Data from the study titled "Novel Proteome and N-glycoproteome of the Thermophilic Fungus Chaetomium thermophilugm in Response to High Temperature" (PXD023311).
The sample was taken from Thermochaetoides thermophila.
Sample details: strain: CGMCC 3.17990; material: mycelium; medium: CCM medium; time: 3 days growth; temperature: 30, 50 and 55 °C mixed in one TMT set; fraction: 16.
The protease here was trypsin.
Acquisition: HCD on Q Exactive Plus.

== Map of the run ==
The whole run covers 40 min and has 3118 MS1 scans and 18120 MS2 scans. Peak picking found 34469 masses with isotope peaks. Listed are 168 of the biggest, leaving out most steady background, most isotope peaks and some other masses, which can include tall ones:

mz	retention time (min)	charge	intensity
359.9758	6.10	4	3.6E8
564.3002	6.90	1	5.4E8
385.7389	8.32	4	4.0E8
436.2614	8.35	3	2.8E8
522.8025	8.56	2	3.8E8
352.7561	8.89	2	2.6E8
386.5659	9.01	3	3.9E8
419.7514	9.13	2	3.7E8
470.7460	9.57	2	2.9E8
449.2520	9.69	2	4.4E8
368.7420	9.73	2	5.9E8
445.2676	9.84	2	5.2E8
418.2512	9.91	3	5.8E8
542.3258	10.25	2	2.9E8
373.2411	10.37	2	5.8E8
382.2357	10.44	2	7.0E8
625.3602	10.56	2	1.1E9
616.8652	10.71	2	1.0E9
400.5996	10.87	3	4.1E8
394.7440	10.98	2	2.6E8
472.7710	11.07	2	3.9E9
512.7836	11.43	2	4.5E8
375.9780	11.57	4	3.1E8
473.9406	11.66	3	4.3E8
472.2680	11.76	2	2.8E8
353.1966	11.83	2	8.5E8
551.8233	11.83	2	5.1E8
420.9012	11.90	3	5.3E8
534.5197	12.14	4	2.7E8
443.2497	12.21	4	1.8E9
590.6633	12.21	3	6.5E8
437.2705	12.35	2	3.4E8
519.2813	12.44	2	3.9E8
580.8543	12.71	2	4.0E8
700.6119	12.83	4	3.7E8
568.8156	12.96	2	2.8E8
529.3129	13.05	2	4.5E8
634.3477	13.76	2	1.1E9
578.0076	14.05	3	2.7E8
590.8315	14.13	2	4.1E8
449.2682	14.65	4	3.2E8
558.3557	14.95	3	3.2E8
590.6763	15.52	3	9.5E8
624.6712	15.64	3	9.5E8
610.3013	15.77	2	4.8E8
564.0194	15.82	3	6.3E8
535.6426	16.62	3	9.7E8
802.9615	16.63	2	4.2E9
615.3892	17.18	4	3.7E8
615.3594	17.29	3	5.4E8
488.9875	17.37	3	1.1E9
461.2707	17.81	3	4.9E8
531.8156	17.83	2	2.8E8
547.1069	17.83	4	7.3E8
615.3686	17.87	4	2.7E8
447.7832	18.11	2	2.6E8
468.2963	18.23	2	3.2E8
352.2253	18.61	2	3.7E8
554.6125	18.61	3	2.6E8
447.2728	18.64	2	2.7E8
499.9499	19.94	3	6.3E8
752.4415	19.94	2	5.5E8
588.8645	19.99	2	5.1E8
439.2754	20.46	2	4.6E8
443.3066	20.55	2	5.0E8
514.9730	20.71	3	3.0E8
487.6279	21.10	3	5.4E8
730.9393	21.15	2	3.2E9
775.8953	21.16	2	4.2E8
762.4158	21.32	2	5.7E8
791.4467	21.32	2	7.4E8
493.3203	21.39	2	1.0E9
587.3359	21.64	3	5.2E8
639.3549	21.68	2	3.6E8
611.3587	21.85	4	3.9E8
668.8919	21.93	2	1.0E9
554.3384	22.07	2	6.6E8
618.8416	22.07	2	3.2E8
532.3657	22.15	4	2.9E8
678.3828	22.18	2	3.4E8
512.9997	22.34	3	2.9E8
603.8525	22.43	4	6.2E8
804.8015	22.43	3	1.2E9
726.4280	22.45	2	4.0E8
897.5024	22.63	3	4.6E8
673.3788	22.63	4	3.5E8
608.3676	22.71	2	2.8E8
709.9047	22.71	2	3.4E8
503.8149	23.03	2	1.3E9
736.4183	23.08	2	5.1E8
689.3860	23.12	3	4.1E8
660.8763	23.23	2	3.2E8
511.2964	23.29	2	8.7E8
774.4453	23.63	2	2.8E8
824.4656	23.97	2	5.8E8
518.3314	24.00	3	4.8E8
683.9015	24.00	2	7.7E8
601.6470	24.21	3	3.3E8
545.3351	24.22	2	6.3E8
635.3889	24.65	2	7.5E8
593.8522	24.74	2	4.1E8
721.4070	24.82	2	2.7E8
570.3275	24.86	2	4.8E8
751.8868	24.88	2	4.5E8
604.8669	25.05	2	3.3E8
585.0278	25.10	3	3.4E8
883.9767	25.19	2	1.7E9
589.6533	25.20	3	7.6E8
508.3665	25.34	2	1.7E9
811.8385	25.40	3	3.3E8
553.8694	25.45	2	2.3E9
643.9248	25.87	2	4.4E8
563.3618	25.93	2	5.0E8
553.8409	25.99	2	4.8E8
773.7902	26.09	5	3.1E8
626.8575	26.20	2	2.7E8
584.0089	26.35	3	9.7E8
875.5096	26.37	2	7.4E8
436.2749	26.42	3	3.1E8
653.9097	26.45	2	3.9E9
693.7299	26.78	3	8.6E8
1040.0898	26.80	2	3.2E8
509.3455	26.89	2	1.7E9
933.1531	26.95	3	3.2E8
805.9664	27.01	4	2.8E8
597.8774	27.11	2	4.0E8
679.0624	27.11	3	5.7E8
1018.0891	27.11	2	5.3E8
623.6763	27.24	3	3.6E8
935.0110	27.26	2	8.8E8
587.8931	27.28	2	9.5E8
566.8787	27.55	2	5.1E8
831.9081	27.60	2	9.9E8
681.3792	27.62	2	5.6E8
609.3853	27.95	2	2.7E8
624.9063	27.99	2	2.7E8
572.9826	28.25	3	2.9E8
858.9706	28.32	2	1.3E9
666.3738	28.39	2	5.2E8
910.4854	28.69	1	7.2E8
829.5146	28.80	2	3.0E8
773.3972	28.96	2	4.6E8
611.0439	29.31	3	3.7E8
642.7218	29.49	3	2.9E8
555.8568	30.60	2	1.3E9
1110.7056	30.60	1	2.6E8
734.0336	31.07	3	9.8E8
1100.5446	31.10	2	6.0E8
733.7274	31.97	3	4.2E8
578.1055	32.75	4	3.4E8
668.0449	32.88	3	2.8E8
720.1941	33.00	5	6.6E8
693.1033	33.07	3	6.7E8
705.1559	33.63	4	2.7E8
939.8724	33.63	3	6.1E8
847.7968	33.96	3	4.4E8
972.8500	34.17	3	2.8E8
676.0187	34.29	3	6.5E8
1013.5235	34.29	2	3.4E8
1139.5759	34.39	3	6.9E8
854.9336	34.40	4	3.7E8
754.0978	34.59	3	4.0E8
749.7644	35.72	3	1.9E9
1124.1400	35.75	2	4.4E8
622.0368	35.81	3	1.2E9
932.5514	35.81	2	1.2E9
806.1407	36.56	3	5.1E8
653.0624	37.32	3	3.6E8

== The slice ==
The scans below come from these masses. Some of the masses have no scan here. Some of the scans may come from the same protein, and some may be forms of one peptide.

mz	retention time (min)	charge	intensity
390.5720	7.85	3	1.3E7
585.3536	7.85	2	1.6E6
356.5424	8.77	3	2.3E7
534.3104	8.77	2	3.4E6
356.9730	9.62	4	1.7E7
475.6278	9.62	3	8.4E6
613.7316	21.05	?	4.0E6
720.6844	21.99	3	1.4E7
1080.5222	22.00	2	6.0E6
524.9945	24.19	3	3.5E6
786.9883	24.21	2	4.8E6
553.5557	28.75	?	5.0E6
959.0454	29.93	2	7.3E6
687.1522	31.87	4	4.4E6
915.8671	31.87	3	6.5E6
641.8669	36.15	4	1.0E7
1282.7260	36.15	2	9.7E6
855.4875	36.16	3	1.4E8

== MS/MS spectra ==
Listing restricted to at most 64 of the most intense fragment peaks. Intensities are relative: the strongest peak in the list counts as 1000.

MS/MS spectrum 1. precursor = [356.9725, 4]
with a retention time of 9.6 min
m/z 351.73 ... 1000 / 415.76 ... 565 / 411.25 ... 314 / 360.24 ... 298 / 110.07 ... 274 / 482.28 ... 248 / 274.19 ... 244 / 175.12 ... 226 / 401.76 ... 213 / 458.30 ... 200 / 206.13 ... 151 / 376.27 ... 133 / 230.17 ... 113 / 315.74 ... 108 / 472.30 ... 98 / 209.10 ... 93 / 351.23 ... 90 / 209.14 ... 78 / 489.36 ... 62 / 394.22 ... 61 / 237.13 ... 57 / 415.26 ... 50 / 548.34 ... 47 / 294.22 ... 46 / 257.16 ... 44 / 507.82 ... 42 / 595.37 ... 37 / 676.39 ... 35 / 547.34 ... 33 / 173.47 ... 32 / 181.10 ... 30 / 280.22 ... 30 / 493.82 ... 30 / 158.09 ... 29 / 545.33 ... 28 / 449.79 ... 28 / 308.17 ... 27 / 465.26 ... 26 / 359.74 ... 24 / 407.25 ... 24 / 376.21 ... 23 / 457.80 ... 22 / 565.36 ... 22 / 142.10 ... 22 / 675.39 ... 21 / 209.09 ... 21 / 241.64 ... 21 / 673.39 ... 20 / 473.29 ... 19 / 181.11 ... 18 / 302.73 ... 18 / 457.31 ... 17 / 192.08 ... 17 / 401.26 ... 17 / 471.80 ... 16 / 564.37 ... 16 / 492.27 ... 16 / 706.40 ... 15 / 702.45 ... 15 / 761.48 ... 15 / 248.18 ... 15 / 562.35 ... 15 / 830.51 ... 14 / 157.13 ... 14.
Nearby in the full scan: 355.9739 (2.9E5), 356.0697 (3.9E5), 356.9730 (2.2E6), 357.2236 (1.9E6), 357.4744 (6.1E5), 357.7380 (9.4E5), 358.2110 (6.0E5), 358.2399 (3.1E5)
Putative peptide: [TMT6plex]-K[TMT6plex]DQLAHVR, probability 99%
Peak annotations:
m/z 351.73 ... 1000 = b2++ / 415.76 ... 565 = b3++ / 411.25 ... 314 = y3 / 360.24 ... 298 = ? / 110.07 ... 274 = imm(H) / 482.28 ... 248 = y4 / 274.19 ... 244 = y2 / 175.12 ... 226 = y1 / 401.76 ... 213 = ? / 458.30 ... 200 = ? / 206.13 ... 151 = y3++ / 376.27 ... 133 = ? / 230.17 ... 113 = tag ion / 315.74 ... 108 = ? / 472.30 ... 98 = b4++ / 209.10 ... 93 = internal AH / 351.23 ... 90 = ? / 209.14 ... 78 = internal HV-CO / 489.36 ... 62 = ? / 394.22 ... 61 = y3-NH3 / 237.13 ... 57 = internal HV / 415.26 ... 50 = ? / 548.34 ... 47 = ? / 294.22 ... 46 = b1++ / 257.16 ... 44 = y2-NH3 / 507.82 ... 42 = b5++ / 595.37 ... 37 = y5 / 676.39 ... 35 = ? / 547.34 ... 33 = ? / 173.47 ... 32 = ? / 181.10 ... 30 = ? / 280.22 ... 30 = ? / 493.82 ... 30 = ? / 158.09 ... 29 = y1-NH3 / 545.33 ... 28 = ? / 449.79 ... 28 = ? / 308.17 ... 27 = internal AHV / 465.26 ... 26 = y4-NH3 / 359.74 ... 24 = ? / 407.25 ... 24 = b3-NH3++ / 376.21 ... 23 = ? / 457.80 ... 22 = ? / 565.36 ... 22 = ? / 142.10 ... 22 = ? / 675.39 ... 21 = ? / 209.09 ... 21 = ? / 241.64 ... 21 = y4++ / 673.39 ... 20 = ? / 473.29 ... 19 = ? / 181.11 ... 18 = internal AH-CO / 302.73 ... 18 = ? / 457.31 ... 17 = ? / 192.08 ... 17 = ? / 401.26 ... 17 = ? / 471.80 ... 16 = ? / 564.37 ... 16 = ? / 492.27 ... 16 = ? / 706.40 ... 15 = y6-NH3 / 702.45 ... 15 = b2 / 761.48 ... 15 = ? / 248.18 ... 15 = ? / 562.35 ... 15 = ? / 830.51 ... 14 = b3 / 157.13 ... 14 = ?.

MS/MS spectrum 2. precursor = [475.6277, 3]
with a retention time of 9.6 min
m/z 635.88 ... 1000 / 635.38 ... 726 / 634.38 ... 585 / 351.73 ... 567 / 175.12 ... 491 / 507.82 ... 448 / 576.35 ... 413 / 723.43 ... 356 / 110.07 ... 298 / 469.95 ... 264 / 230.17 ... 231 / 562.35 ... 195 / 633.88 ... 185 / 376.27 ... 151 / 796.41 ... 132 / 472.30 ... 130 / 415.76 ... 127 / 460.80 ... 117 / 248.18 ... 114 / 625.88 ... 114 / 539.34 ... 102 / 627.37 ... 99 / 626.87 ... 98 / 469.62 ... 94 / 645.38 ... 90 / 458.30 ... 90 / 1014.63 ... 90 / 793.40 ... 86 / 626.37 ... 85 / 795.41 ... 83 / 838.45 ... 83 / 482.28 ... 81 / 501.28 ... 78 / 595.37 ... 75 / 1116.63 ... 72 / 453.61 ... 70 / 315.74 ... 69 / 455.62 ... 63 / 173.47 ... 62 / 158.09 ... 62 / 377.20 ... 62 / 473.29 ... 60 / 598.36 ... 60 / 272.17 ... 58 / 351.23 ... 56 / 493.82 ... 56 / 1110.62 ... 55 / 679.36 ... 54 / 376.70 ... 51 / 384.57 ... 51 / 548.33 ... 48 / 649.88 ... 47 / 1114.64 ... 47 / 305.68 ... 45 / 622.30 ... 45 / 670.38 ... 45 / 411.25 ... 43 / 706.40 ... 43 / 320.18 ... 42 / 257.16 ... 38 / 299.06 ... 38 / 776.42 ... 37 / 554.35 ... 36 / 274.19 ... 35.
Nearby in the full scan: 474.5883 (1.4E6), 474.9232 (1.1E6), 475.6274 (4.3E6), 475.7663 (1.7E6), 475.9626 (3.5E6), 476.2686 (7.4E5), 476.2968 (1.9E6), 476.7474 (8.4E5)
The same neutral mass as scan 1, in a different charge state and at about the same time. The peaks in common include that scan's b3++, b4++, b5++, y1, y2, y3, y4 and y5.
Putative peptide: [TMT6plex]-K[TMT6plex]DQLAHVR, probability 99%
Peak annotations:
m/z 635.88 ... 1000 = ? / 635.38 ... 726 = ? / 634.38 ... 585 = ? / 351.73 ... 567 = b2++ / 175.12 ... 491 = y1 / 507.82 ... 448 = b5++ / 576.35 ... 413 = b6++ / 723.43 ... 356 = y6 / 110.07 ... 298 = imm(H) / 469.95 ... 264 = p-NH3+++ / 230.17 ... 231 = tag ion / 562.35 ... 195 = ? / 633.88 ... 185 = ? / 376.27 ... 151 = ? / 796.41 ... 132 = ? / 472.30 ... 130 = b4++ / 415.76 ... 127 = b3++ / 460.80 ... 117 = ? / 248.18 ... 114 = ? / 625.88 ... 114 = b7++ / 539.34 ... 102 = ? / 627.37 ... 99 = ? / 626.87 ... 98 = ? / 469.62 ... 94 = p-H2O+++ / 645.38 ... 90 = ? / 458.30 ... 90 = ? / 1014.63 ... 90 = b5 / 793.40 ... 86 = ? / 626.37 ... 85 = ? / 795.41 ... 83 = ? / 838.45 ... 83 = y7 / 482.28 ... 81 = y4 / 501.28 ... 78 = ? / 595.37 ... 75 = y5 / 1116.63 ... 72 = ? / 453.61 ... 70 = ? / 315.74 ... 69 = ? / 455.62 ... 63 = ? / 173.47 ... 62 = ? / 158.09 ... 62 = y1-NH3 / 377.20 ... 62 = ? / 473.29 ... 60 = ? / 598.36 ... 60 = ? / 272.17 ... 58 = ? / 351.23 ... 56 = ? / 493.82 ... 56 = ? / 1110.62 ... 55 = ? / 679.36 ... 54 = ? / 376.70 ... 51 = ? / 384.57 ... 51 = ? / 548.33 ... 48 = ? / 649.88 ... 47 = ? / 1114.64 ... 47 = ? / 305.68 ... 45 = ? / 622.30 ... 45 = ? / 670.38 ... 45 = ? / 411.25 ... 43 = y3 / 706.40 ... 43 = y6-NH3 / 320.18 ... 42 = ? / 257.16 ... 38 = y2-NH3 / 299.06 ... 38 = ? / 776.42 ... 37 = ? / 554.35 ... 36 = ? / 274.19 ... 35 = y2.

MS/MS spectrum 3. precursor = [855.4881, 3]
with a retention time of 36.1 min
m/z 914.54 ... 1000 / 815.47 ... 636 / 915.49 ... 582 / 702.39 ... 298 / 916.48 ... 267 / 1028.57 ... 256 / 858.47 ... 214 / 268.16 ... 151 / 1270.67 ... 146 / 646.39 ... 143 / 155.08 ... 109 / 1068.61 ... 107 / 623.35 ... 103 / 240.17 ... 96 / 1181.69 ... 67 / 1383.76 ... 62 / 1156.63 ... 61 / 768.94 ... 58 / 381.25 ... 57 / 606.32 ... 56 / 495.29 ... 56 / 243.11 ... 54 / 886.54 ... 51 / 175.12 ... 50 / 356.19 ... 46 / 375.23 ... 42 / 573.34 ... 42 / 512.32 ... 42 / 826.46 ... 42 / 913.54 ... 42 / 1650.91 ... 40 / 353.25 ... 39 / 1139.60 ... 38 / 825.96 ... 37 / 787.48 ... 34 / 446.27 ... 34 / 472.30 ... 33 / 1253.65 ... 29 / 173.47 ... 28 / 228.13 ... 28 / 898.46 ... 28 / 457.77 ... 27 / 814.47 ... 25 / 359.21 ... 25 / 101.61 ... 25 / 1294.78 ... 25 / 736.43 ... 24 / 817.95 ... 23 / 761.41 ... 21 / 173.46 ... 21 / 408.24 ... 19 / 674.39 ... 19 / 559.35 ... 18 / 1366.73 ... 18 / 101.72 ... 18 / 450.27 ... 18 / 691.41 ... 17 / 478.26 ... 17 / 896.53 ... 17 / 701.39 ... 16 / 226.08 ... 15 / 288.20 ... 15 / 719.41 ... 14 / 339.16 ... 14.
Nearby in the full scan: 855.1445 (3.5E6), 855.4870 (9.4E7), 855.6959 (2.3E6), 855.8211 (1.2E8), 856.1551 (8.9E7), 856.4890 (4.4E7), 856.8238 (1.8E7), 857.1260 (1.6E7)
Putative peptide: [TMT6plex]-ELTELVPGILNQLGPDSLASLR, probability 99%
Peak annotations:
m/z 914.54 ... 1000 = b6 / 815.47 ... 636 = b5 / 915.49 ... 582 = y9 / 702.39 ... 298 = b4 / 916.48 ... 267 = ? / 1028.57 ... 256 = y10 / 858.47 ... 214 = y8 / 268.16 ... 151 = internal PGI / 1270.67 ... 146 = y12 / 646.39 ... 143 = y6 / 155.08 ... 109 = internal PG / 1068.61 ... 107 = b8 / 623.35 ... 103 = internal PGILNQ / 240.17 ... 96 = ? / 1181.69 ... 67 = b9 / 1383.76 ... 62 = y13 / 1156.63 ... 61 = y11 / 768.94 ... 58 = ? / 381.25 ... 57 = internal PGIL / 606.32 ... 56 = ? / 495.29 ... 56 = internal PGILN / 243.11 ... 54 = internal NQ / 886.54 ... 51 = a6 / 175.12 ... 50 = y1 / 356.19 ... 46 = internal LNQ / 375.23 ... 42 = y3 / 573.34 ... 42 = b3 / 512.32 ... 42 = ? / 826.46 ... 42 = y16++ isotope / 913.54 ... 42 = ? / 1650.91 ... 40 = y16 / 353.25 ... 39 = ? / 1139.60 ... 38 = y11-NH3 / 825.96 ... 37 = y16++ / 787.48 ... 34 = a5 / 446.27 ... 34 = y4 / 472.30 ... 33 = b2 / 1253.65 ... 29 = y12-NH3 / 173.47 ... 28 = ? / 228.13 ... 28 = internal LN / 898.46 ... 28 = y9-NH3 / 457.77 ... 27 = ? / 814.47 ... 25 = ? / 359.21 ... 25 = b1 / 101.61 ... 25 = ? / 1294.78 ... 25 = b10 / 736.43 ... 24 = ? / 817.95 ... 23 = ? / 761.41 ... 21 = y7 / 173.46 ... 21 = ? / 408.24 ... 19 = ? / 674.39 ... 19 = a4 / 559.35 ... 18 = y5 / 1366.73 ... 18 = y13-NH3 / 101.72 ... 18 = ? / 450.27 ... 18 = ? / 691.41 ... 17 = ? / 478.26 ... 17 = ? / 896.53 ... 17 = b6-H2O / 701.39 ... 16 = ? / 226.08 ... 15 = ? / 288.20 ... 15 = y2 / 719.41 ... 14 = ? / 339.16 ... 14 = ?.

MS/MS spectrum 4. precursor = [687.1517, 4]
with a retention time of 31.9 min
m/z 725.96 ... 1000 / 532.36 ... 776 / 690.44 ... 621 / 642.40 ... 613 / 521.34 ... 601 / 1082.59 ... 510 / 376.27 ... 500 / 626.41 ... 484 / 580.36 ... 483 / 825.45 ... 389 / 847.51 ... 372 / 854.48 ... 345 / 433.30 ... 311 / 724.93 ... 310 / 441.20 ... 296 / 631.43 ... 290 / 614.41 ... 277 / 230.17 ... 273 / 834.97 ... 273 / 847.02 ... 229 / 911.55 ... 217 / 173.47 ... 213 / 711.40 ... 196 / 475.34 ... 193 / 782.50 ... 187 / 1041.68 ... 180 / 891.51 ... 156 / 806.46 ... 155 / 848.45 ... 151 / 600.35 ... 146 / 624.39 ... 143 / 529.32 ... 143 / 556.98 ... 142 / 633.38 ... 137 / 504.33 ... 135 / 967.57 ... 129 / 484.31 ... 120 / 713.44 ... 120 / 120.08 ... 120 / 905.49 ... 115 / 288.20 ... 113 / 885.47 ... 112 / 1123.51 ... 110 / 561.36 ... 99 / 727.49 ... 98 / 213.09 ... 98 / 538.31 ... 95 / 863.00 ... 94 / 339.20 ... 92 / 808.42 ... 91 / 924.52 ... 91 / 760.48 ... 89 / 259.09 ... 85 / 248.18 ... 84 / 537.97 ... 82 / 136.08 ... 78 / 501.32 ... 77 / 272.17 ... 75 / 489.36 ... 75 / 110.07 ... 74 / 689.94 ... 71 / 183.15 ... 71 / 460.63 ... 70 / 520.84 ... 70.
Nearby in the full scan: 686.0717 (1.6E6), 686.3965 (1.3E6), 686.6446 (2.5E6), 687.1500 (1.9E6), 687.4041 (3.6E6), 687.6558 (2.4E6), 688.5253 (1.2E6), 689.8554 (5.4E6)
Putative peptide: unidentified

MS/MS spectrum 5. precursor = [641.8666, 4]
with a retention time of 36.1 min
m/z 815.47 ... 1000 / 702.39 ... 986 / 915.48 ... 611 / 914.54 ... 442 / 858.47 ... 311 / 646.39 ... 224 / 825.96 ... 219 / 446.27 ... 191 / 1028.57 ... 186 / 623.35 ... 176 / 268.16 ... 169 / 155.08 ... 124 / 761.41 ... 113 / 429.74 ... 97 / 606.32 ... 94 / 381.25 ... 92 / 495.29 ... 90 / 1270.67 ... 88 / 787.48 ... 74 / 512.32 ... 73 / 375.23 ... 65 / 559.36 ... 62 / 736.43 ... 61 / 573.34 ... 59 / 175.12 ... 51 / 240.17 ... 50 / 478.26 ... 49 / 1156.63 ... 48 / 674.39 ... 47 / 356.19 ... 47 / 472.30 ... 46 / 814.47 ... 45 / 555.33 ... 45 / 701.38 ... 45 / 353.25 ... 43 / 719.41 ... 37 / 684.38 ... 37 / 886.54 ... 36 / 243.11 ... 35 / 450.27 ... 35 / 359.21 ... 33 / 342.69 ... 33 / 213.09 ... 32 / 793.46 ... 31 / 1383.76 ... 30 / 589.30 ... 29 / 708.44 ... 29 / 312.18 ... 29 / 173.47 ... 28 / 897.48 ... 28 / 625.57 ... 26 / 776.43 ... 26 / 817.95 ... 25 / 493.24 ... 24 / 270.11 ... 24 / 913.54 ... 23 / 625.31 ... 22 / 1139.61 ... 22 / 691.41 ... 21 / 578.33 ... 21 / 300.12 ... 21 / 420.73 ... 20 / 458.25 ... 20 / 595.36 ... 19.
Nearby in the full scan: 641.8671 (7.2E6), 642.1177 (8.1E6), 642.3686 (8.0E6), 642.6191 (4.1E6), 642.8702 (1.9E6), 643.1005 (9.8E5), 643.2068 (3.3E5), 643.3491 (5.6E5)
The same neutral mass as scan 3, at another charge and at about the same time. Shared peaks include that scan's y6, y7, y8, y10, y11, y12, y13 and y16++.
Putative peptide: [TMT6plex]-ELTELVPGILNQLGPDSLASLR, probability 99%
Peak annotations:
m/z 815.47 ... 1000 = b5 / 702.39 ... 986 = b4 / 915.48 ... 611 = ? / 914.54 ... 442 = b6 / 858.47 ... 311 = y8 / 646.39 ... 224 = y6 / 825.96 ... 219 = y16++ / 446.27 ... 191 = y4 / 1028.57 ... 186 = y10 / 623.35 ... 176 = internal PGILNQ / 268.16 ... 169 = internal PGI / 155.08 ... 124 = internal PG / 761.41 ... 113 = y7 / 429.74 ... 97 = y8++ / 606.32 ... 94 = ? / 381.25 ... 92 = internal PGIL / 495.29 ... 90 = internal PGILN / 1270.67 ... 88 = y12 / 787.48 ... 74 = a5 / 512.32 ... 73 = ? / 375.23 ... 65 = y3 / 559.36 ... 62 = y5 / 736.43 ... 61 = ? / 573.34 ... 59 = b3 / 175.12 ... 51 = y1 / 240.17 ... 50 = ? / 478.26 ... 49 = ? / 1156.63 ... 48 = y11 / 674.39 ... 47 = a4 / 356.19 ... 47 = internal LNQ / 472.30 ... 46 = b2 / 814.47 ... 45 = ? / 555.33 ... 45 = b3-H2O / 701.38 ... 45 = ? / 353.25 ... 43 = ? / 719.41 ... 37 = ? / 684.38 ... 37 = b4-H2O / 886.54 ... 36 = a6 / 243.11 ... 35 = internal NQ / 450.27 ... 35 = ? / 359.21 ... 33 = b1 / 342.69 ... 33 = ? / 213.09 ... 32 = internal PD / 793.46 ... 31 = ? / 1383.76 ... 30 = y13 / 589.30 ... 29 = ? / 708.44 ... 29 = ? / 312.18 ... 29 = ? / 173.47 ... 28 = ? / 897.48 ... 28 = y9-H2O / 625.57 ... 26 = ? / 776.43 ... 26 = ? / 817.95 ... 25 = ? / 493.24 ... 24 = ? / 270.11 ... 24 = internal GPD / 913.54 ... 23 = ? / 625.31 ... 22 = ? / 1139.61 ... 22 = y11-NH3 / 691.41 ... 21 = ? / 578.33 ... 21 = ? / 300.12 ... 21 = internal PDS / 420.73 ... 20 = y8-H2O++ / 458.25 ... 20 = y9++ / 595.36 ... 19 = ?.

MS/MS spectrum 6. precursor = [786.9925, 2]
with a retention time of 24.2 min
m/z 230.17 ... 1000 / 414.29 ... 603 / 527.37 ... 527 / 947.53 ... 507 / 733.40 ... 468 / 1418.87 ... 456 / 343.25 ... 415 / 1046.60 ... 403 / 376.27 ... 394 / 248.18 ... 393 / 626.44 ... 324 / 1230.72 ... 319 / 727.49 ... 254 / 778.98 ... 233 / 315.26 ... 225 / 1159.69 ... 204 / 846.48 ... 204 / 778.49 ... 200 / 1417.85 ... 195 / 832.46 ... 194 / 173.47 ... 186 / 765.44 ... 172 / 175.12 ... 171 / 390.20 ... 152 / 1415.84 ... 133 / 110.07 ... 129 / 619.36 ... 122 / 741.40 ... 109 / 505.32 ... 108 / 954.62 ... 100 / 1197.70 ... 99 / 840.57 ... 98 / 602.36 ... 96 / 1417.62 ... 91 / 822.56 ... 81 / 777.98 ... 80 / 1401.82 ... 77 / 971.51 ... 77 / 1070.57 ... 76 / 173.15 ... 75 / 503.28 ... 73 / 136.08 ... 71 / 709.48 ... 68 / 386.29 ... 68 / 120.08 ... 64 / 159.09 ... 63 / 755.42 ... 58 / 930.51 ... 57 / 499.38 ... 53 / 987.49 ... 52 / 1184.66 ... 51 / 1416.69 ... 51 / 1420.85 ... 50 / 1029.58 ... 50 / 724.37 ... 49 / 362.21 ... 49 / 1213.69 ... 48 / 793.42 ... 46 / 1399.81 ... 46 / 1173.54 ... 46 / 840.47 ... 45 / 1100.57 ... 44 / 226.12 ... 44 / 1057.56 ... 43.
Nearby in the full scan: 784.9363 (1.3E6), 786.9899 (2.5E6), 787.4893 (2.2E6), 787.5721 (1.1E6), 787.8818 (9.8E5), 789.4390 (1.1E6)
Putative peptide: [TMT6plex]-LAIVTINNEK[TMT6plex], probability 90%
Peak annotations:
m/z 230.17 ... 1000 = tag ion / 414.29 ... 603 = b2 / 527.37 ... 527 = b3 / 947.53 ... 507 = y6 / 733.40 ... 468 = y4 / 1418.87 ... 456 = ? / 343.25 ... 415 = b1 / 1046.60 ... 403 = y7 / 376.27 ... 394 = y1 / 248.18 ... 393 = ? / 626.44 ... 324 = b4 / 1230.72 ... 319 = y9 / 727.49 ... 254 = b5 / 778.98 ... 233 = ? / 315.26 ... 225 = a1 / 1159.69 ... 204 = y8 / 846.48 ... 204 = y5 / 778.49 ... 200 = ? / 1417.85 ... 195 = ? / 832.46 ... 194 = ? / 173.47 ... 186 = ? / 765.44 ... 172 = ? / 175.12 ... 171 = ? / 390.20 ... 152 = ? / 1415.84 ... 133 = ? / 110.07 ... 129 = ? / 619.36 ... 122 = y3 / 741.40 ... 109 = ? / 505.32 ... 108 = y2 / 954.62 ... 100 = b7 / 1197.70 ... 99 = b9 / 840.57 ... 98 = b6 / 602.36 ... 96 = ? / 1417.62 ... 91 = ? / 822.56 ... 81 = b6-H2O / 777.98 ... 80 = p-H2O++ / 1401.82 ... 77 = ? / 971.51 ... 77 = ? / 1070.57 ... 76 = ? / 173.15 ... 75 = ? / 503.28 ... 73 = ? / 136.08 ... 71 = ? / 709.48 ... 68 = b5-H2O / 386.29 ... 68 = a2 / 120.08 ... 64 = ? / 159.09 ... 63 = ? / 755.42 ... 58 = ? / 930.51 ... 57 = y6-NH3 / 499.38 ... 53 = a3 / 987.49 ... 52 = ? / 1184.66 ... 51 = ? / 1416.69 ... 51 = ? / 1420.85 ... 50 = ? / 1029.58 ... 50 = y7-NH3 / 724.37 ... 49 = ? / 362.21 ... 49 = ? / 1213.69 ... 48 = y9-NH3 / 793.42 ... 46 = ? / 1399.81 ... 46 = ? / 1173.54 ... 46 = ? / 840.47 ... 45 = ? / 1100.57 ... 44 = ? / 226.12 ... 44 = ? / 1057.56 ... 43 = ?.

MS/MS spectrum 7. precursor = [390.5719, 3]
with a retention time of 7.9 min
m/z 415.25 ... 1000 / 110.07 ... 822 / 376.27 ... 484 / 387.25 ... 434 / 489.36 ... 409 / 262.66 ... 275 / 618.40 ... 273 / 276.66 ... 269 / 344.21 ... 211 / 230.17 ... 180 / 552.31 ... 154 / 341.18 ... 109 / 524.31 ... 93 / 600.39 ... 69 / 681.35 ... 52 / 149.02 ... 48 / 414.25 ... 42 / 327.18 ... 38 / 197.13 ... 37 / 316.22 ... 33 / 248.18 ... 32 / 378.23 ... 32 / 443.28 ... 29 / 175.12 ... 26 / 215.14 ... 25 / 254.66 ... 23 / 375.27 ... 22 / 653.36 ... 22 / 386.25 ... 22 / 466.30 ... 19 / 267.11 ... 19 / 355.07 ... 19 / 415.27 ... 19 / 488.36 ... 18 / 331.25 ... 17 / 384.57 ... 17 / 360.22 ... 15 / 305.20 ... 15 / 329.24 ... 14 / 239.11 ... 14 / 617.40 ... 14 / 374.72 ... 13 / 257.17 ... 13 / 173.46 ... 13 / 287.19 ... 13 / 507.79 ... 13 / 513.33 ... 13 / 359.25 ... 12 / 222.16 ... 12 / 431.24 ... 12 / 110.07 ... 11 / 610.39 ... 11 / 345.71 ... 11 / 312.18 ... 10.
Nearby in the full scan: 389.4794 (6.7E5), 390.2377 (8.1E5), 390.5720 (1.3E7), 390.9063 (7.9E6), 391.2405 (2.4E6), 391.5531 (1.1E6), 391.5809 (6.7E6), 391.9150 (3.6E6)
Putative peptide: [TMT6plex]-GGAHEIK[TMT6plex], probability 99%
Peak annotations:
m/z 415.25 ... 1000 = b3 / 110.07 ... 822 = imm(H) / 376.27 ... 484 = y1 / 387.25 ... 434 = a3 / 489.36 ... 409 = y2 / 262.66 ... 275 = ? / 618.40 ... 273 = y3 / 276.66 ... 269 = b4++ / 344.21 ... 211 = b2 / 230.17 ... 180 = tag ion / 552.31 ... 154 = b4 / 341.18 ... 109 = b5++ / 524.31 ... 93 = a4 / 600.39 ... 69 = y3-H2O / 681.35 ... 52 = b5 / 149.02 ... 48 = ? / 414.25 ... 42 = ? / 327.18 ... 38 = ? / 197.13 ... 37 = ? / 316.22 ... 33 = a2 / 248.18 ... 32 = ? / 378.23 ... 32 = y4++ / 443.28 ... 29 = ? / 175.12 ... 26 = ? / 215.14 ... 25 = ? / 254.66 ... 23 = ? / 375.27 ... 22 = ? / 653.36 ... 22 = a5 / 386.25 ... 22 = ? / 466.30 ... 19 = ? / 267.11 ... 19 = internal HE / 355.07 ... 19 = ? / 415.27 ... 19 = ? / 488.36 ... 18 = ? / 331.25 ... 17 = ? / 384.57 ... 17 = p-H2O+++ / 360.22 ... 15 = ? / 305.20 ... 15 = ? / 329.24 ... 14 = ? / 239.11 ... 14 = internal HE-CO / 617.40 ... 14 = ? / 374.72 ... 13 = ? / 257.17 ... 13 = ? / 173.46 ... 13 = ? / 287.19 ... 13 = b1 / 507.79 ... 13 = ? / 513.33 ... 13 = ? / 359.25 ... 12 = y1-NH3 / 222.16 ... 12 = ? / 431.24 ... 12 = ? / 110.07 ... 11 = ? / 610.39 ... 11 = ? / 345.71 ... 11 = ? / 312.18 ... 10 = ?.

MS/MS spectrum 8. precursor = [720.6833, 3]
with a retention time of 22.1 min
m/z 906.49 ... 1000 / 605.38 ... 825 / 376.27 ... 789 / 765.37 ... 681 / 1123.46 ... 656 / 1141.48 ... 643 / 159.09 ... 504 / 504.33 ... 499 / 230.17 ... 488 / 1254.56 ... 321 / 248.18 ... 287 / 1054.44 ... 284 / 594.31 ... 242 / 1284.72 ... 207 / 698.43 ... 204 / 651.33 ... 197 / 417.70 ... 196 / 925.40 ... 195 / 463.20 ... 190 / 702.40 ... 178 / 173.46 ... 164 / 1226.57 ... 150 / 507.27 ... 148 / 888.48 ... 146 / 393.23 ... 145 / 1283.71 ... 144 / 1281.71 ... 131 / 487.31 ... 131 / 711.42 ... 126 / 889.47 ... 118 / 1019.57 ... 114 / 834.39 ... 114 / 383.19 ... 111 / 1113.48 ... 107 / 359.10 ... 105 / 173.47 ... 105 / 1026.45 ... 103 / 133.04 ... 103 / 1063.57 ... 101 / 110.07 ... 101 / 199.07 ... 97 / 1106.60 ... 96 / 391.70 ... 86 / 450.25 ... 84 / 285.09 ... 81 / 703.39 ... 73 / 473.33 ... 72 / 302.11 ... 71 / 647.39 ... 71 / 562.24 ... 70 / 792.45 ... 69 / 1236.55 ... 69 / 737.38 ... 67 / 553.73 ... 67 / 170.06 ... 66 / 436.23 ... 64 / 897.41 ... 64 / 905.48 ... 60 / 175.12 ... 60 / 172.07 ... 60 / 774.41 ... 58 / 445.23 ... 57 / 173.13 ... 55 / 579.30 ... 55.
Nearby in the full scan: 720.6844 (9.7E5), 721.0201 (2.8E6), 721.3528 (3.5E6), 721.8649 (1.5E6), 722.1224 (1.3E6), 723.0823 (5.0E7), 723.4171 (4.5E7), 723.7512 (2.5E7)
Putative peptide: [TMT6plex]-YGGSGNC[Carbamidomethyl]ESIWDTQK[TMT6plex], probability 99%
Peak annotations:
m/z 906.49 ... 1000 = y5 / 605.38 ... 825 = y3 / 376.27 ... 789 = y1 / 765.37 ... 681 = b6 / 1123.46 ... 656 = b9-H2O / 1141.48 ... 643 = b9 / 159.09 ... 504 = imm(W) / 504.33 ... 499 = y2 / 230.17 ... 488 = tag ion / 1254.56 ... 321 = b10 / 248.18 ... 287 = ? / 1054.44 ... 284 = b8 / 594.31 ... 242 = b4 / 1284.72 ... 207 = ? / 698.43 ... 204 = ? / 651.33 ... 197 = b5 / 417.70 ... 196 = ? / 925.40 ... 195 = b7 / 463.20 ... 190 = ? / 702.40 ... 178 = y4-H2O / 173.46 ... 164 = ? / 1226.57 ... 150 = a10 / 507.27 ... 148 = b3 / 888.48 ... 146 = y5-H2O / 393.23 ... 145 = b1 / 1283.71 ... 144 = ? / 1281.71 ... 131 = ? / 487.31 ... 131 = y2-NH3 / 711.42 ... 126 = ? / 889.47 ... 118 = ? / 1019.57 ... 114 = y6 / 834.39 ... 114 = ? / 383.19 ... 111 = ? / 1113.48 ... 107 = a9 / 359.10 ... 105 = ? / 173.47 ... 105 = ? / 1026.45 ... 103 = a8 / 133.04 ... 103 = imm(C(cam)) / 1063.57 ... 101 = ? / 110.07 ... 101 = ? / 199.07 ... 97 = ? / 1106.60 ... 96 = y7 / 391.70 ... 86 = ? / 450.25 ... 84 = b2 / 285.09 ... 81 = ? / 703.39 ... 73 = ? / 473.33 ... 72 = ? / 302.11 ... 71 = internal WD / 647.39 ... 71 = ? / 562.24 ... 70 = ? / 792.45 ... 69 = ? / 1236.55 ... 69 = b10-H2O / 737.38 ... 67 = a6 / 553.73 ... 67 = ? / 170.06 ... 66 = ? / 436.23 ... 64 = ? / 897.41 ... 64 = a7 / 905.48 ... 60 = ? / 175.12 ... 60 = ? / 172.07 ... 60 = internal GN / 774.41 ... 58 = ? / 445.23 ... 57 = y5-NH3++ / 173.13 ... 55 = ? / 579.30 ... 55 = ?.

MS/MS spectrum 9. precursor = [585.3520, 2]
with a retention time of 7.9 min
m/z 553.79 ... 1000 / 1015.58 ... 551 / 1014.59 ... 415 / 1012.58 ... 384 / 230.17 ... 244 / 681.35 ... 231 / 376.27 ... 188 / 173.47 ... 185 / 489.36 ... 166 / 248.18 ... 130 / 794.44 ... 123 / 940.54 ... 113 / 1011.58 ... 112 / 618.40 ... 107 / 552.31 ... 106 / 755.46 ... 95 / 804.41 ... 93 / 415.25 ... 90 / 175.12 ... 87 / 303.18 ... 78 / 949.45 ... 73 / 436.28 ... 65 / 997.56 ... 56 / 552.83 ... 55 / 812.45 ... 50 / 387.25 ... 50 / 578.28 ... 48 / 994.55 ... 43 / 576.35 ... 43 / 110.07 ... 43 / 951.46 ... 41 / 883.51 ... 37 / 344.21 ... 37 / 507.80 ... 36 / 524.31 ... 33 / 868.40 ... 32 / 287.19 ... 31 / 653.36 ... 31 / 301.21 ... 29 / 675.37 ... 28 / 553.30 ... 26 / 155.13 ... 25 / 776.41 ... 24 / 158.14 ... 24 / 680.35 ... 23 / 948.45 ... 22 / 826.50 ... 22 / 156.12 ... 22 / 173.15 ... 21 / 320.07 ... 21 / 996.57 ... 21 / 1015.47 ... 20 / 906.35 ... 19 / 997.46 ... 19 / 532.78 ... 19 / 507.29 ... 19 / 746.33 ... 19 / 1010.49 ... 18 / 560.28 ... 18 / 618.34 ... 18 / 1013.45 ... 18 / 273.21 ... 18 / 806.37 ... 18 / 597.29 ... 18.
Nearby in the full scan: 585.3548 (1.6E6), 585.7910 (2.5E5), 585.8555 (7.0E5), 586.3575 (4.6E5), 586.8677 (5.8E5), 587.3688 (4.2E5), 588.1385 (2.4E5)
The same neutral mass as scan 7, at another charge and at about the same time. Shared peaks include that scan's b1, b2, b3, b4, b5, y1, y2 and y3.
Putative peptide: [TMT6plex]-GGAHEIK[TMT6plex], probability 99%
Peak annotations:
m/z 553.79 ... 1000 = ? / 1015.58 ... 551 = ? / 1014.59 ... 415 = ? / 1012.58 ... 384 = ? / 230.17 ... 244 = tag ion / 681.35 ... 231 = b5 / 376.27 ... 188 = y1 / 173.47 ... 185 = ? / 489.36 ... 166 = y2 / 248.18 ... 130 = ? / 794.44 ... 123 = b6 / 940.54 ... 113 = ? / 1011.58 ... 112 = ? / 618.40 ... 107 = y3 / 552.31 ... 106 = b4 / 755.46 ... 95 = y4 / 804.41 ... 93 = ? / 415.25 ... 90 = b3 / 175.12 ... 87 = ? / 303.18 ... 78 = ? / 949.45 ... 73 = ? / 436.28 ... 65 = ? / 997.56 ... 56 = ? / 552.83 ... 55 = ? / 812.45 ... 50 = ? / 387.25 ... 50 = a3 / 578.28 ... 48 = ? / 994.55 ... 43 = ? / 576.35 ... 43 = p-H2O++ / 110.07 ... 43 = imm(H) / 951.46 ... 41 = ? / 883.51 ... 37 = y6 / 344.21 ... 37 = b2 / 507.80 ... 36 = ? / 524.31 ... 33 = a4 / 868.40 ... 32 = ? / 287.19 ... 31 = b1 / 653.36 ... 31 = a5 / 301.21 ... 29 = ? / 675.37 ... 28 = ? / 553.30 ... 26 = ? / 155.13 ... 25 = ? / 776.41 ... 24 = ? / 158.14 ... 24 = ? / 680.35 ... 23 = ? / 948.45 ... 22 = ? / 826.50 ... 22 = y5 / 156.12 ... 22 = ? / 173.15 ... 21 = ? / 320.07 ... 21 = ? / 996.57 ... 21 = ? / 1015.47 ... 20 = ? / 906.35 ... 19 = ? / 997.46 ... 19 = ? / 532.78 ... 19 = ? / 507.29 ... 19 = ? / 746.33 ... 19 = ? / 1010.49 ... 18 = ? / 560.28 ... 18 = ? / 618.34 ... 18 = ? / 1013.45 ... 18 = ? / 273.21 ... 18 = ? / 806.37 ... 18 = ? / 597.29 ... 18 = ?.

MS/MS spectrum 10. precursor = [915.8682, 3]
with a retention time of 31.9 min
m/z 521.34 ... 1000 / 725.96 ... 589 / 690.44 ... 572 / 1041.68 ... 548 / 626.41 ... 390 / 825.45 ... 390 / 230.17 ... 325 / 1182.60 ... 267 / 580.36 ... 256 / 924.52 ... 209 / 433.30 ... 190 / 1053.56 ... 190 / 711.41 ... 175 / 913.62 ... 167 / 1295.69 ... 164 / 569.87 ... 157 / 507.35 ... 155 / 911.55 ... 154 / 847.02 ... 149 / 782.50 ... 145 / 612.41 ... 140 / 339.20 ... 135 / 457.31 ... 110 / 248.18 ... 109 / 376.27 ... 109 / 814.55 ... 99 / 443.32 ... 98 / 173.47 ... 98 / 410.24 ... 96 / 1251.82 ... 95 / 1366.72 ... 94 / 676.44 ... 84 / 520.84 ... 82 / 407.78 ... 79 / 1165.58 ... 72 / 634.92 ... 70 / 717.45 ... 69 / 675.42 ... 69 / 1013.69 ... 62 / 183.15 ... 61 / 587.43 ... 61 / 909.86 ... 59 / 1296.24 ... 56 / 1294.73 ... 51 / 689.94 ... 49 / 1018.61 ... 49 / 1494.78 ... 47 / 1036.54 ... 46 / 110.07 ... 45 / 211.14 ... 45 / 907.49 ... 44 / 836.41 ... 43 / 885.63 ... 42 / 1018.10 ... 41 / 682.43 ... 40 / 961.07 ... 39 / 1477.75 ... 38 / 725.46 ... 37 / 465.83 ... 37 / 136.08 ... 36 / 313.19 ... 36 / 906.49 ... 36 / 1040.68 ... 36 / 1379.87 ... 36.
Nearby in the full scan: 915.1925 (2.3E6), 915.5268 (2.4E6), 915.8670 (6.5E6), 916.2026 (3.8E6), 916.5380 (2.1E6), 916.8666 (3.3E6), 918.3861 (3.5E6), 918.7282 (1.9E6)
Putative peptide: [TMT6plex]-K[TMT6plex]LNVQPIQAIEEVNM[Carbamidomethyl]FK[TMT6plex], probability 25%; else anything else, probability 75%
Peak annotations:
m/z 521.34 ... 1000 = b5++ / 725.96 ... 589 = b9++ / 690.44 ... 572 = b8++ / 1041.68 ... 548 = b5 / 626.41 ... 390 = b7++ / 825.45 ... 390 = y4 / 230.17 ... 325 = tag ion / 1182.60 ... 267 = y7 / 580.36 ... 256 = ? / 924.52 ... 209 = y5 / 433.30 ... 190 = ? / 1053.56 ... 190 = y6 / 711.41 ... 175 = y3 / 913.62 ... 167 = b4 / 1295.69 ... 164 = y8 / 569.87 ... 157 = b6++ / 507.35 ... 155 = ? / 911.55 ... 154 = b12++ / 847.02 ... 149 = b11++ / 782.50 ... 145 = b10++ / 612.41 ... 140 = ? / 339.20 ... 135 = internal QPI / 457.31 ... 110 = b4++ / 248.18 ... 109 = ? / 376.27 ... 109 = y1 / 814.55 ... 99 = b3 / 443.32 ... 98 = ? / 173.47 ... 98 = ? / 410.24 ... 96 = internal PIQA / 1251.82 ... 95 = b7 / 1366.72 ... 94 = y9 / 676.44 ... 84 = ? / 520.84 ... 82 = ? / 407.78 ... 79 = b3++ / 1165.58 ... 72 = y7-NH3 / 634.92 ... 70 = ? / 717.45 ... 69 = b9-NH3++ / 675.42 ... 69 = ? / 1013.69 ... 62 = a5 / 183.15 ... 61 = internal PI-CO / 587.43 ... 61 = b1 / 909.86 ... 59 = p-H2O+++ / 1296.24 ... 56 = ? / 1294.73 ... 51 = ? / 689.94 ... 49 = ? / 1018.61 ... 49 = ? / 1494.78 ... 47 = y10 / 1036.54 ... 46 = y6-NH3 / 110.07 ... 45 = ? / 211.14 ... 45 = internal PI / 907.49 ... 44 = y5-NH3 / 836.41 ... 43 = ? / 885.63 ... 42 = a4 / 1018.10 ... 41 = b14++ / 682.43 ... 40 = ? / 961.07 ... 39 = b13++ / 1477.75 ... 38 = y10-NH3 / 725.46 ... 37 = ? / 465.83 ... 37 = ? / 136.08 ... 36 = ? / 313.19 ... 36 = internal IQA / 906.49 ... 36 = ? / 1040.68 ... 36 = ? / 1379.87 ... 36 = b8.

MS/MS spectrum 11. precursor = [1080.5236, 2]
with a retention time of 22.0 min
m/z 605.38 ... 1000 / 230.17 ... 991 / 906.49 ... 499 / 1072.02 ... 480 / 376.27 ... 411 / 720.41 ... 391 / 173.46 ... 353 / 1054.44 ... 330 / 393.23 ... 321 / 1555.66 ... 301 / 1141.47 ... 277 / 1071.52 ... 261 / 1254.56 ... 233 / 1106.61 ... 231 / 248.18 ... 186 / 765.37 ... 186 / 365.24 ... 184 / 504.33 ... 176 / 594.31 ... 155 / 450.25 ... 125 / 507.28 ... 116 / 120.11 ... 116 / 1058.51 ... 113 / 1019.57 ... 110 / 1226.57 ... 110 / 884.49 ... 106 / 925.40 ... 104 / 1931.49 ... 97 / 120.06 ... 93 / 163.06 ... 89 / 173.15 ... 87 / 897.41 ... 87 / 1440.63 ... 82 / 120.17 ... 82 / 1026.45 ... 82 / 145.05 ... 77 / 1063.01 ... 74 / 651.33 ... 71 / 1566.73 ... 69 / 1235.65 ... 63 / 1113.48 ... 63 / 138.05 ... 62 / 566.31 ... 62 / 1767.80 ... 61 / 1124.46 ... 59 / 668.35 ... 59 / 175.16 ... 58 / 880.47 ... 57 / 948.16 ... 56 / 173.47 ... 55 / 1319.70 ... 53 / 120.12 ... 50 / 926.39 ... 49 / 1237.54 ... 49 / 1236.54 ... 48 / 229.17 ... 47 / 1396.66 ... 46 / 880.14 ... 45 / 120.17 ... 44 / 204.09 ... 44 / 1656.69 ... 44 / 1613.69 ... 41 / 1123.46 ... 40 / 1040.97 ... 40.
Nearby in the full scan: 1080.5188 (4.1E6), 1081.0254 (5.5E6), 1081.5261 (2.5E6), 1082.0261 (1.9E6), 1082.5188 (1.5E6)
The same neutral mass as scan 8, in a different charge state and at about the same time. The peaks in common include that scan's b9, b10, y1, y2, y3, y5, y6 and y7.
Putative peptide: [TMT6plex]-YGGSGNC[Carbamidomethyl]ESIWDTQK[TMT6plex], probability 99%
Peak annotations:
m/z 605.38 ... 1000 = y3 / 230.17 ... 991 = tag ion / 906.49 ... 499 = y5 / 1072.02 ... 480 = p-NH3++ / 376.27 ... 411 = y1 / 720.41 ... 391 = y4 / 173.46 ... 353 = ? / 1054.44 ... 330 = b8 / 393.23 ... 321 = b1 / 1555.66 ... 301 = b12 / 1141.47 ... 277 = b9 / 1071.52 ... 261 = p-H2O++ / 1254.56 ... 233 = b10 / 1106.61 ... 231 = y7 / 248.18 ... 186 = ? / 765.37 ... 186 = b6 / 365.24 ... 184 = a1 / 504.33 ... 176 = y2 / 594.31 ... 155 = b4 / 450.25 ... 125 = b2 / 507.28 ... 116 = b3 / 120.11 ... 116 = ? / 1058.51 ... 113 = ? / 1019.57 ... 110 = y6 / 1226.57 ... 110 = a10 / 884.49 ... 106 = ? / 925.40 ... 104 = b7 / 1931.49 ... 97 = ? / 120.06 ... 93 = ? / 163.06 ... 89 = ? / 173.15 ... 87 = ? / 897.41 ... 87 = a7 / 1440.63 ... 82 = b11 / 120.17 ... 82 = ? / 1026.45 ... 82 = a8 / 145.05 ... 77 = ? / 1063.01 ... 74 = ? / 651.33 ... 71 = b5 / 1566.73 ... 69 = y11 / 1235.65 ... 63 = y8 / 1113.48 ... 63 = a9 / 138.05 ... 62 = ? / 566.31 ... 62 = a4 / 1767.80 ... 61 = y14 / 1124.46 ... 59 = b9-NH3 / 668.35 ... 59 = ? / 175.16 ... 58 = ? / 880.47 ... 57 = ? / 948.16 ... 56 = ? / 173.47 ... 55 = ? / 1319.70 ... 53 = ? / 120.12 ... 50 = ? / 926.39 ... 49 = ? / 1237.54 ... 49 = b10-NH3 / 1236.54 ... 48 = b10-H2O / 229.17 ... 47 = ? / 1396.66 ... 46 = ? / 880.14 ... 45 = ? / 120.17 ... 44 = ? / 204.09 ... 44 = ? / 1656.69 ... 44 = ? / 1613.69 ... 41 = ? / 1123.46 ... 40 = b9-H2O / 1040.97 ... 40 = ?.

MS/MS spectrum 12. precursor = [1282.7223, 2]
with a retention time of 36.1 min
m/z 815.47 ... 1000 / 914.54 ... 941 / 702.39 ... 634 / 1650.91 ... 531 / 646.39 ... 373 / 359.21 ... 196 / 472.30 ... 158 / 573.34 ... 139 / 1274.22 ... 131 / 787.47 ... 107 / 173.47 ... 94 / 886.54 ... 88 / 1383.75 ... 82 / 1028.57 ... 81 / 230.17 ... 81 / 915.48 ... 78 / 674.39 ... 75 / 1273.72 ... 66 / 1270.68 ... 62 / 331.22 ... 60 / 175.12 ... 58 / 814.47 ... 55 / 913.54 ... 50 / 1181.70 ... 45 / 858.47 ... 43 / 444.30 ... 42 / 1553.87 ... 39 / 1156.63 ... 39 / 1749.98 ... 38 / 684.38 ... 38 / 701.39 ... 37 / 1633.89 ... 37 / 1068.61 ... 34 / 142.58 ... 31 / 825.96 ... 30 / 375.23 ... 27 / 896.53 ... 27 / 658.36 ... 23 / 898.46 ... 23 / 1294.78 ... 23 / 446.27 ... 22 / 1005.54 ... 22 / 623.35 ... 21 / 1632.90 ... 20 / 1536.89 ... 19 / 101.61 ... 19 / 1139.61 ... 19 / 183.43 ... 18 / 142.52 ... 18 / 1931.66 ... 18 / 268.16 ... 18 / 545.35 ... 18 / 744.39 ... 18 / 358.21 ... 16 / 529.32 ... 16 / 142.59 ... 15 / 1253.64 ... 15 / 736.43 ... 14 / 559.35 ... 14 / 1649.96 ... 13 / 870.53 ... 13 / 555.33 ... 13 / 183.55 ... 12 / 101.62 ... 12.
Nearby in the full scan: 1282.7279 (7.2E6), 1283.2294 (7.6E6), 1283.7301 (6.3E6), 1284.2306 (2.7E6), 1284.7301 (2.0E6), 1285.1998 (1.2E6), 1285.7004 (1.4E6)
Same neutral mass as scan 5, at another charge and at about the same time. Shared peaks include scan 5's y5, y6, y8, y10, y11, y12, y13 and y16++.
Putative peptide: [TMT6plex]-ELTELVPGILNQLGPDSLASLR, probability 99%
Peak annotations:
m/z 815.47 ... 1000 = b5 / 914.54 ... 941 = b6 / 702.39 ... 634 = b4 / 1650.91 ... 531 = y16 / 646.39 ... 373 = y6 / 359.21 ... 196 = b1 / 472.30 ... 158 = b2 / 573.34 ... 139 = b3 / 1274.22 ... 131 = p-NH3++ / 787.47 ... 107 = a5 / 173.47 ... 94 = ? / 886.54 ... 88 = a6 / 1383.75 ... 82 = y13 / 1028.57 ... 81 = y10 / 230.17 ... 81 = tag ion / 915.48 ... 78 = y9 / 674.39 ... 75 = a4 / 1273.72 ... 66 = p-H2O++ / 1270.68 ... 62 = y12 / 331.22 ... 60 = a1 / 175.12 ... 58 = y1 / 814.47 ... 55 = ? / 913.54 ... 50 = ? / 1181.70 ... 45 = b9 / 858.47 ... 43 = y8 / 444.30 ... 42 = a2 / 1553.87 ... 39 = y15 / 1156.63 ... 39 = y11 / 1749.98 ... 38 = y17 / 684.38 ... 38 = b4-H2O / 701.39 ... 37 = ? / 1633.89 ... 37 = y16-NH3 / 1068.61 ... 34 = b8 / 142.58 ... 31 = ? / 825.96 ... 30 = y16++ / 375.23 ... 27 = y3 / 896.53 ... 27 = b6-H2O / 658.36 ... 23 = ? / 898.46 ... 23 = y9-NH3 / 1294.78 ... 23 = b10 / 446.27 ... 22 = y4 / 1005.54 ... 22 = ? / 623.35 ... 21 = internal PGILNQ / 1632.90 ... 20 = y16-H2O / 1536.89 ... 19 = b12 / 101.61 ... 19 = ? / 1139.61 ... 19 = y11-NH3 / 183.43 ... 18 = ? / 142.52 ... 18 = ? / 1931.66 ... 18 = ? / 268.16 ... 18 = internal PGI / 545.35 ... 18 = a3 / 744.39 ... 18 = y7-NH3 / 358.21 ... 16 = y3-NH3 / 529.32 ... 16 = ? / 142.59 ... 15 = ? / 1253.64 ... 15 = y12-NH3 / 736.43 ... 14 = ? / 559.35 ... 14 = y5 / 1649.96 ... 13 = b13 / 870.53 ... 13 = ? / 555.33 ... 13 = b3-H2O / 183.55 ... 12 = ? / 101.62 ... 12 = ?.

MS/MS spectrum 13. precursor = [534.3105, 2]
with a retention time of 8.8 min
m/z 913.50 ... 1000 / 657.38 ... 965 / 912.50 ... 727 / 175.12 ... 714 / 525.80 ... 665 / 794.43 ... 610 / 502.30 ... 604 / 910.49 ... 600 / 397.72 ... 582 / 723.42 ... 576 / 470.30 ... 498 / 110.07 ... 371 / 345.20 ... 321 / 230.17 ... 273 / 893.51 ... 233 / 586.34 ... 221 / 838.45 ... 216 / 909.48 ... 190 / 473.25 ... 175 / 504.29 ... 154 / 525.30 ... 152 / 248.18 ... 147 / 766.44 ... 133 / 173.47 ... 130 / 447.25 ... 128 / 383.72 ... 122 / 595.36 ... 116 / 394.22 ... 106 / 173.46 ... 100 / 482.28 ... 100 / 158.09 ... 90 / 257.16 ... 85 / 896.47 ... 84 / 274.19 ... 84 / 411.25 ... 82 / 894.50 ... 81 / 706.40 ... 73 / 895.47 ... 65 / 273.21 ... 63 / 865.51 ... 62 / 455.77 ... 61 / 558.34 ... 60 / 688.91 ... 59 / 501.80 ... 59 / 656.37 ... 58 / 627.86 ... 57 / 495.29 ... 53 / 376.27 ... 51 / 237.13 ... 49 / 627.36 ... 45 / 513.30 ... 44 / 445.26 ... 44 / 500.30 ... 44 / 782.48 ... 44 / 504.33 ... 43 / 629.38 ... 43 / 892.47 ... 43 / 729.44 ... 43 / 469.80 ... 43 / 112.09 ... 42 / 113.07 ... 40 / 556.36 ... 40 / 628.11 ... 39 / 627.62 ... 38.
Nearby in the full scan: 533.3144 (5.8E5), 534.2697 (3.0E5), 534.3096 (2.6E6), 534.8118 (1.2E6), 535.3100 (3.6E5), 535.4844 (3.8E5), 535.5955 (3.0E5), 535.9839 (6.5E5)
Compared with scan 1, the neutral mass is about 357.25 Da lighter. Recurring here: that scan's y1, y2, y3, y4 and y5. Shifted by that mass: scan 1's b2 to 345.20 (b1 here), b3 to 473.25 (b2 here).
Putative peptide: [TMT6plex]-DQLAHVR, probability 99%
Peak annotations:
m/z 913.50 ... 1000 = ? / 657.38 ... 965 = b4 / 912.50 ... 727 = ? / 175.12 ... 714 = y1 / 525.80 ... 665 = p-NH3++ / 794.43 ... 610 = b5 / 502.30 ... 604 = ? / 910.49 ... 600 = ? / 397.72 ... 582 = b5++ / 723.42 ... 576 = y6 / 470.30 ... 498 = ? / 110.07 ... 371 = imm(H) / 345.20 ... 321 = b1 / 230.17 ... 273 = tag ion / 893.51 ... 233 = b6 / 586.34 ... 221 = b3 / 838.45 ... 216 = ? / 909.48 ... 190 = ? / 473.25 ... 175 = b2 / 504.29 ... 154 = ? / 525.30 ... 152 = p-H2O++ / 248.18 ... 147 = ? / 766.44 ... 133 = a5 / 173.47 ... 130 = ? / 447.25 ... 128 = b6++ / 383.72 ... 122 = ? / 595.36 ... 116 = y5 / 394.22 ... 106 = y3-NH3 / 173.46 ... 100 = ? / 482.28 ... 100 = y4 / 158.09 ... 90 = y1-NH3 / 257.16 ... 85 = y2-NH3 / 896.47 ... 84 = ? / 274.19 ... 84 = y2 / 411.25 ... 82 = y3 / 894.50 ... 81 = ? / 706.40 ... 73 = y6-NH3 / 895.47 ... 65 = ? / 273.21 ... 63 = ? / 865.51 ... 62 = a6 / 455.77 ... 61 = ? / 558.34 ... 60 = a3 / 688.91 ... 59 = ? / 501.80 ... 59 = ? / 656.37 ... 58 = ? / 627.86 ... 57 = ? / 495.29 ... 53 = ? / 376.27 ... 51 = ? / 237.13 ... 49 = internal HV / 627.36 ... 45 = ? / 513.30 ... 44 = ? / 445.26 ... 44 = a2 / 500.30 ... 44 = ? / 782.48 ... 44 = ? / 504.33 ... 43 = ? / 629.38 ... 43 = a4 / 892.47 ... 43 = ? / 729.44 ... 43 = ? / 469.80 ... 43 = ? / 112.09 ... 42 = imm(R-NH3) / 113.07 ... 40 = ? / 556.36 ... 40 = ? / 628.11 ... 39 = ? / 627.62 ... 38 = ?.

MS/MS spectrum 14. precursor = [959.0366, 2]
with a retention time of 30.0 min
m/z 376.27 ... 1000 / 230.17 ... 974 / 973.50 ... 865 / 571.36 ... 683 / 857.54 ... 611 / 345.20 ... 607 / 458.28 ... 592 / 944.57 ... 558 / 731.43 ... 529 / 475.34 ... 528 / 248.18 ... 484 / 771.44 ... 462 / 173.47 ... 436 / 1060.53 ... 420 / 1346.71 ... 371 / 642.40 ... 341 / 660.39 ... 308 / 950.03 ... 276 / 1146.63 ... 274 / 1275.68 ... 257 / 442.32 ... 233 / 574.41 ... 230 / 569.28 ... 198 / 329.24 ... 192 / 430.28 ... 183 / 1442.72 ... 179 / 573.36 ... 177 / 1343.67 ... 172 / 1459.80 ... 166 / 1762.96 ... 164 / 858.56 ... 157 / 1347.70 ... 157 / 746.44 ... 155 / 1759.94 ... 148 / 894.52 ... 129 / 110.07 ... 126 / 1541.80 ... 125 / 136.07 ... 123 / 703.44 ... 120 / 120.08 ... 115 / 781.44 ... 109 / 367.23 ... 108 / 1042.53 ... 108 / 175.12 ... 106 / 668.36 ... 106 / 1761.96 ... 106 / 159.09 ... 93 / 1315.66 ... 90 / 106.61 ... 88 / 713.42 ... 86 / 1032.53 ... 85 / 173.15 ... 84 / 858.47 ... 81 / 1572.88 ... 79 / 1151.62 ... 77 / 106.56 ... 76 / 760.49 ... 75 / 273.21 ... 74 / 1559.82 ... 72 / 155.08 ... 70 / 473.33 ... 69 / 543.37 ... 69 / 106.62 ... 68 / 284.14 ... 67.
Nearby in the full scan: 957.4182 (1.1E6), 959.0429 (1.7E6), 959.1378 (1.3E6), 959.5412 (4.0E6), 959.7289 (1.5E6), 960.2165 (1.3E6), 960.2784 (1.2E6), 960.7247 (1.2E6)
Putative peptide: [TMT6plex]-DILAESDSPWVVK[TMT6plex], probability 99%
Peak annotations:
m/z 376.27 ... 1000 = y1 / 230.17 ... 974 = tag ion / 973.50 ... 865 = b7 / 571.36 ... 683 = b3 / 857.54 ... 611 = y5 / 345.20 ... 607 = b1 / 458.28 ... 592 = b2 / 944.57 ... 558 = y6 / 731.43 ... 529 = ? / 475.34 ... 528 = y2 / 248.18 ... 484 = ? / 771.44 ... 462 = b5 / 173.47 ... 436 = ? / 1060.53 ... 420 = b8 / 1346.71 ... 371 = y10 / 642.40 ... 341 = b4 / 660.39 ... 308 = ? / 950.03 ... 276 = p-H2O++ / 1146.63 ... 274 = y8 / 1275.68 ... 257 = y9 / 442.32 ... 233 = ? / 574.41 ... 230 = y3 / 569.28 ... 198 = ? / 329.24 ... 192 = ? / 430.28 ... 183 = a2 / 1442.72 ... 179 = b11 / 573.36 ... 177 = ? / 1343.67 ... 172 = b10 / 1459.80 ... 166 = y11 / 1762.96 ... 164 = ? / 858.56 ... 157 = ? / 1347.70 ... 157 = ? / 746.44 ... 155 = ? / 1759.94 ... 148 = ? / 894.52 ... 129 = ? / 110.07 ... 126 = ? / 1541.80 ... 125 = b12 / 136.07 ... 123 = ? / 703.44 ... 120 = ? / 120.08 ... 115 = ? / 781.44 ... 109 = ? / 367.23 ... 108 = ? / 1042.53 ... 108 = b8-H2O / 175.12 ... 106 = ? / 668.36 ... 106 = ? / 1761.96 ... 106 = ? / 159.09 ... 93 = imm(W) / 1315.66 ... 90 = a10 / 106.61 ... 88 = ? / 713.42 ... 86 = ? / 1032.53 ... 85 = a8 / 173.15 ... 84 = ? / 858.47 ... 81 = b6 / 1572.88 ... 79 = y12 / 1151.62 ... 77 = ? / 106.56 ... 76 = ? / 760.49 ... 75 = y4 / 273.21 ... 74 = ? / 1559.82 ... 72 = ? / 155.08 ... 70 = ? / 473.33 ... 69 = ? / 543.37 ... 69 = a3 / 106.62 ... 68 = ? / 284.14 ... 67 = internal PW.
Likely co-fragmented peptide: [TMT6plex]-HSDVILQEFLEK[TMT6plex] (2+), giving b3 at 569.28, b4 at 668.36, b5 at 781.44, b6 at 894.52, b8 at 1151.62

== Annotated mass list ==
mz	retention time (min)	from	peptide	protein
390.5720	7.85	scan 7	[TMT6plex]-GGAHEIK[TMT6plex]	non-specific serine/threonine protein kinase (G0S6N1)
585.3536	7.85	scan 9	[TMT6plex]-GGAHEIK[TMT6plex]	non-specific serine/threonine protein kinase (G0S6N1)
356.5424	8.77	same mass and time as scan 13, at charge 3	[TMT6plex]-DQLAHVR	non-specific serine/threonine protein kinase (G0S6N1)
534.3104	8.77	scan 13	[TMT6plex]-DQLAHVR	non-specific serine/threonine protein kinase (G0S6N1)
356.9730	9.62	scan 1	[TMT6plex]-K[TMT6plex]DQLAHVR	non-specific serine/threonine protein kinase (G0S6N1)
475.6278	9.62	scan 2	[TMT6plex]-K[TMT6plex]DQLAHVR	non-specific serine/threonine protein kinase (G0S6N1)
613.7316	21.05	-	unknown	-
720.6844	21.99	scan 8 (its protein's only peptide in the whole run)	[TMT6plex]-YGGSGNC[Carbamidomethyl]ESIWDTQK[TMT6plex]	Uncharacterized protein (G0SBX2) (rests on one peptide)
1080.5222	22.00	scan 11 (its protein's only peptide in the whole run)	[TMT6plex]-YGGSGNC[Carbamidomethyl]ESIWDTQK[TMT6plex]	Uncharacterized protein (G0SBX2) (rests on one peptide)
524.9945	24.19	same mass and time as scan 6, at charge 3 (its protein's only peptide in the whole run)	[TMT6plex]-LAIVTINNEK[TMT6plex]	D3,D2-enoyl-CoA isomerase-like protein (G0S606) (rests on one peptide)
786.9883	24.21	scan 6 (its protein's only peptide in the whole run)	[TMT6plex]-LAIVTINNEK[TMT6plex]	D3,D2-enoyl-CoA isomerase-like protein (G0S606) (rests on one peptide)
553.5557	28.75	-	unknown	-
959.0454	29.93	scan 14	[TMT6plex]-DILAESDSPWVVK[TMT6plex]	non-specific serine/threonine protein kinase (G0S6N1)
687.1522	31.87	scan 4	unknown	-
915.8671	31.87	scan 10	[TMT6plex]-K[TMT6plex]LNVQPIQAIEEVNM[Carbamidomethyl]FK[TMT6plex] (only a guess)	Nascent polypeptide-associated complex subunit beta (G0S1Q0), if the peptide is right
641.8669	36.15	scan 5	[TMT6plex]-ELTELVPGILNQLGPDSLASLR	Nascent polypeptide-associated complex subunit beta (G0S1Q0)
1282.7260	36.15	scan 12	[TMT6plex]-ELTELVPGILNQLGPDSLASLR	Nascent polypeptide-associated complex subunit beta (G0S1Q0)
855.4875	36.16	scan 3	[TMT6plex]-ELTELVPGILNQLGPDSLASLR	Nascent polypeptide-associated complex subunit beta (G0S1Q0)

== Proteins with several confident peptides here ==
- Scans 1, 2, 7, 9, 13 and 14: 4 peptides of non-specific serine/threonine protein kinase (CTHT_0034970, G0S6N1, Chaetomium thermophilum). These scans cover residues 289-296, 300-312 and 543-549 of its 631 residues.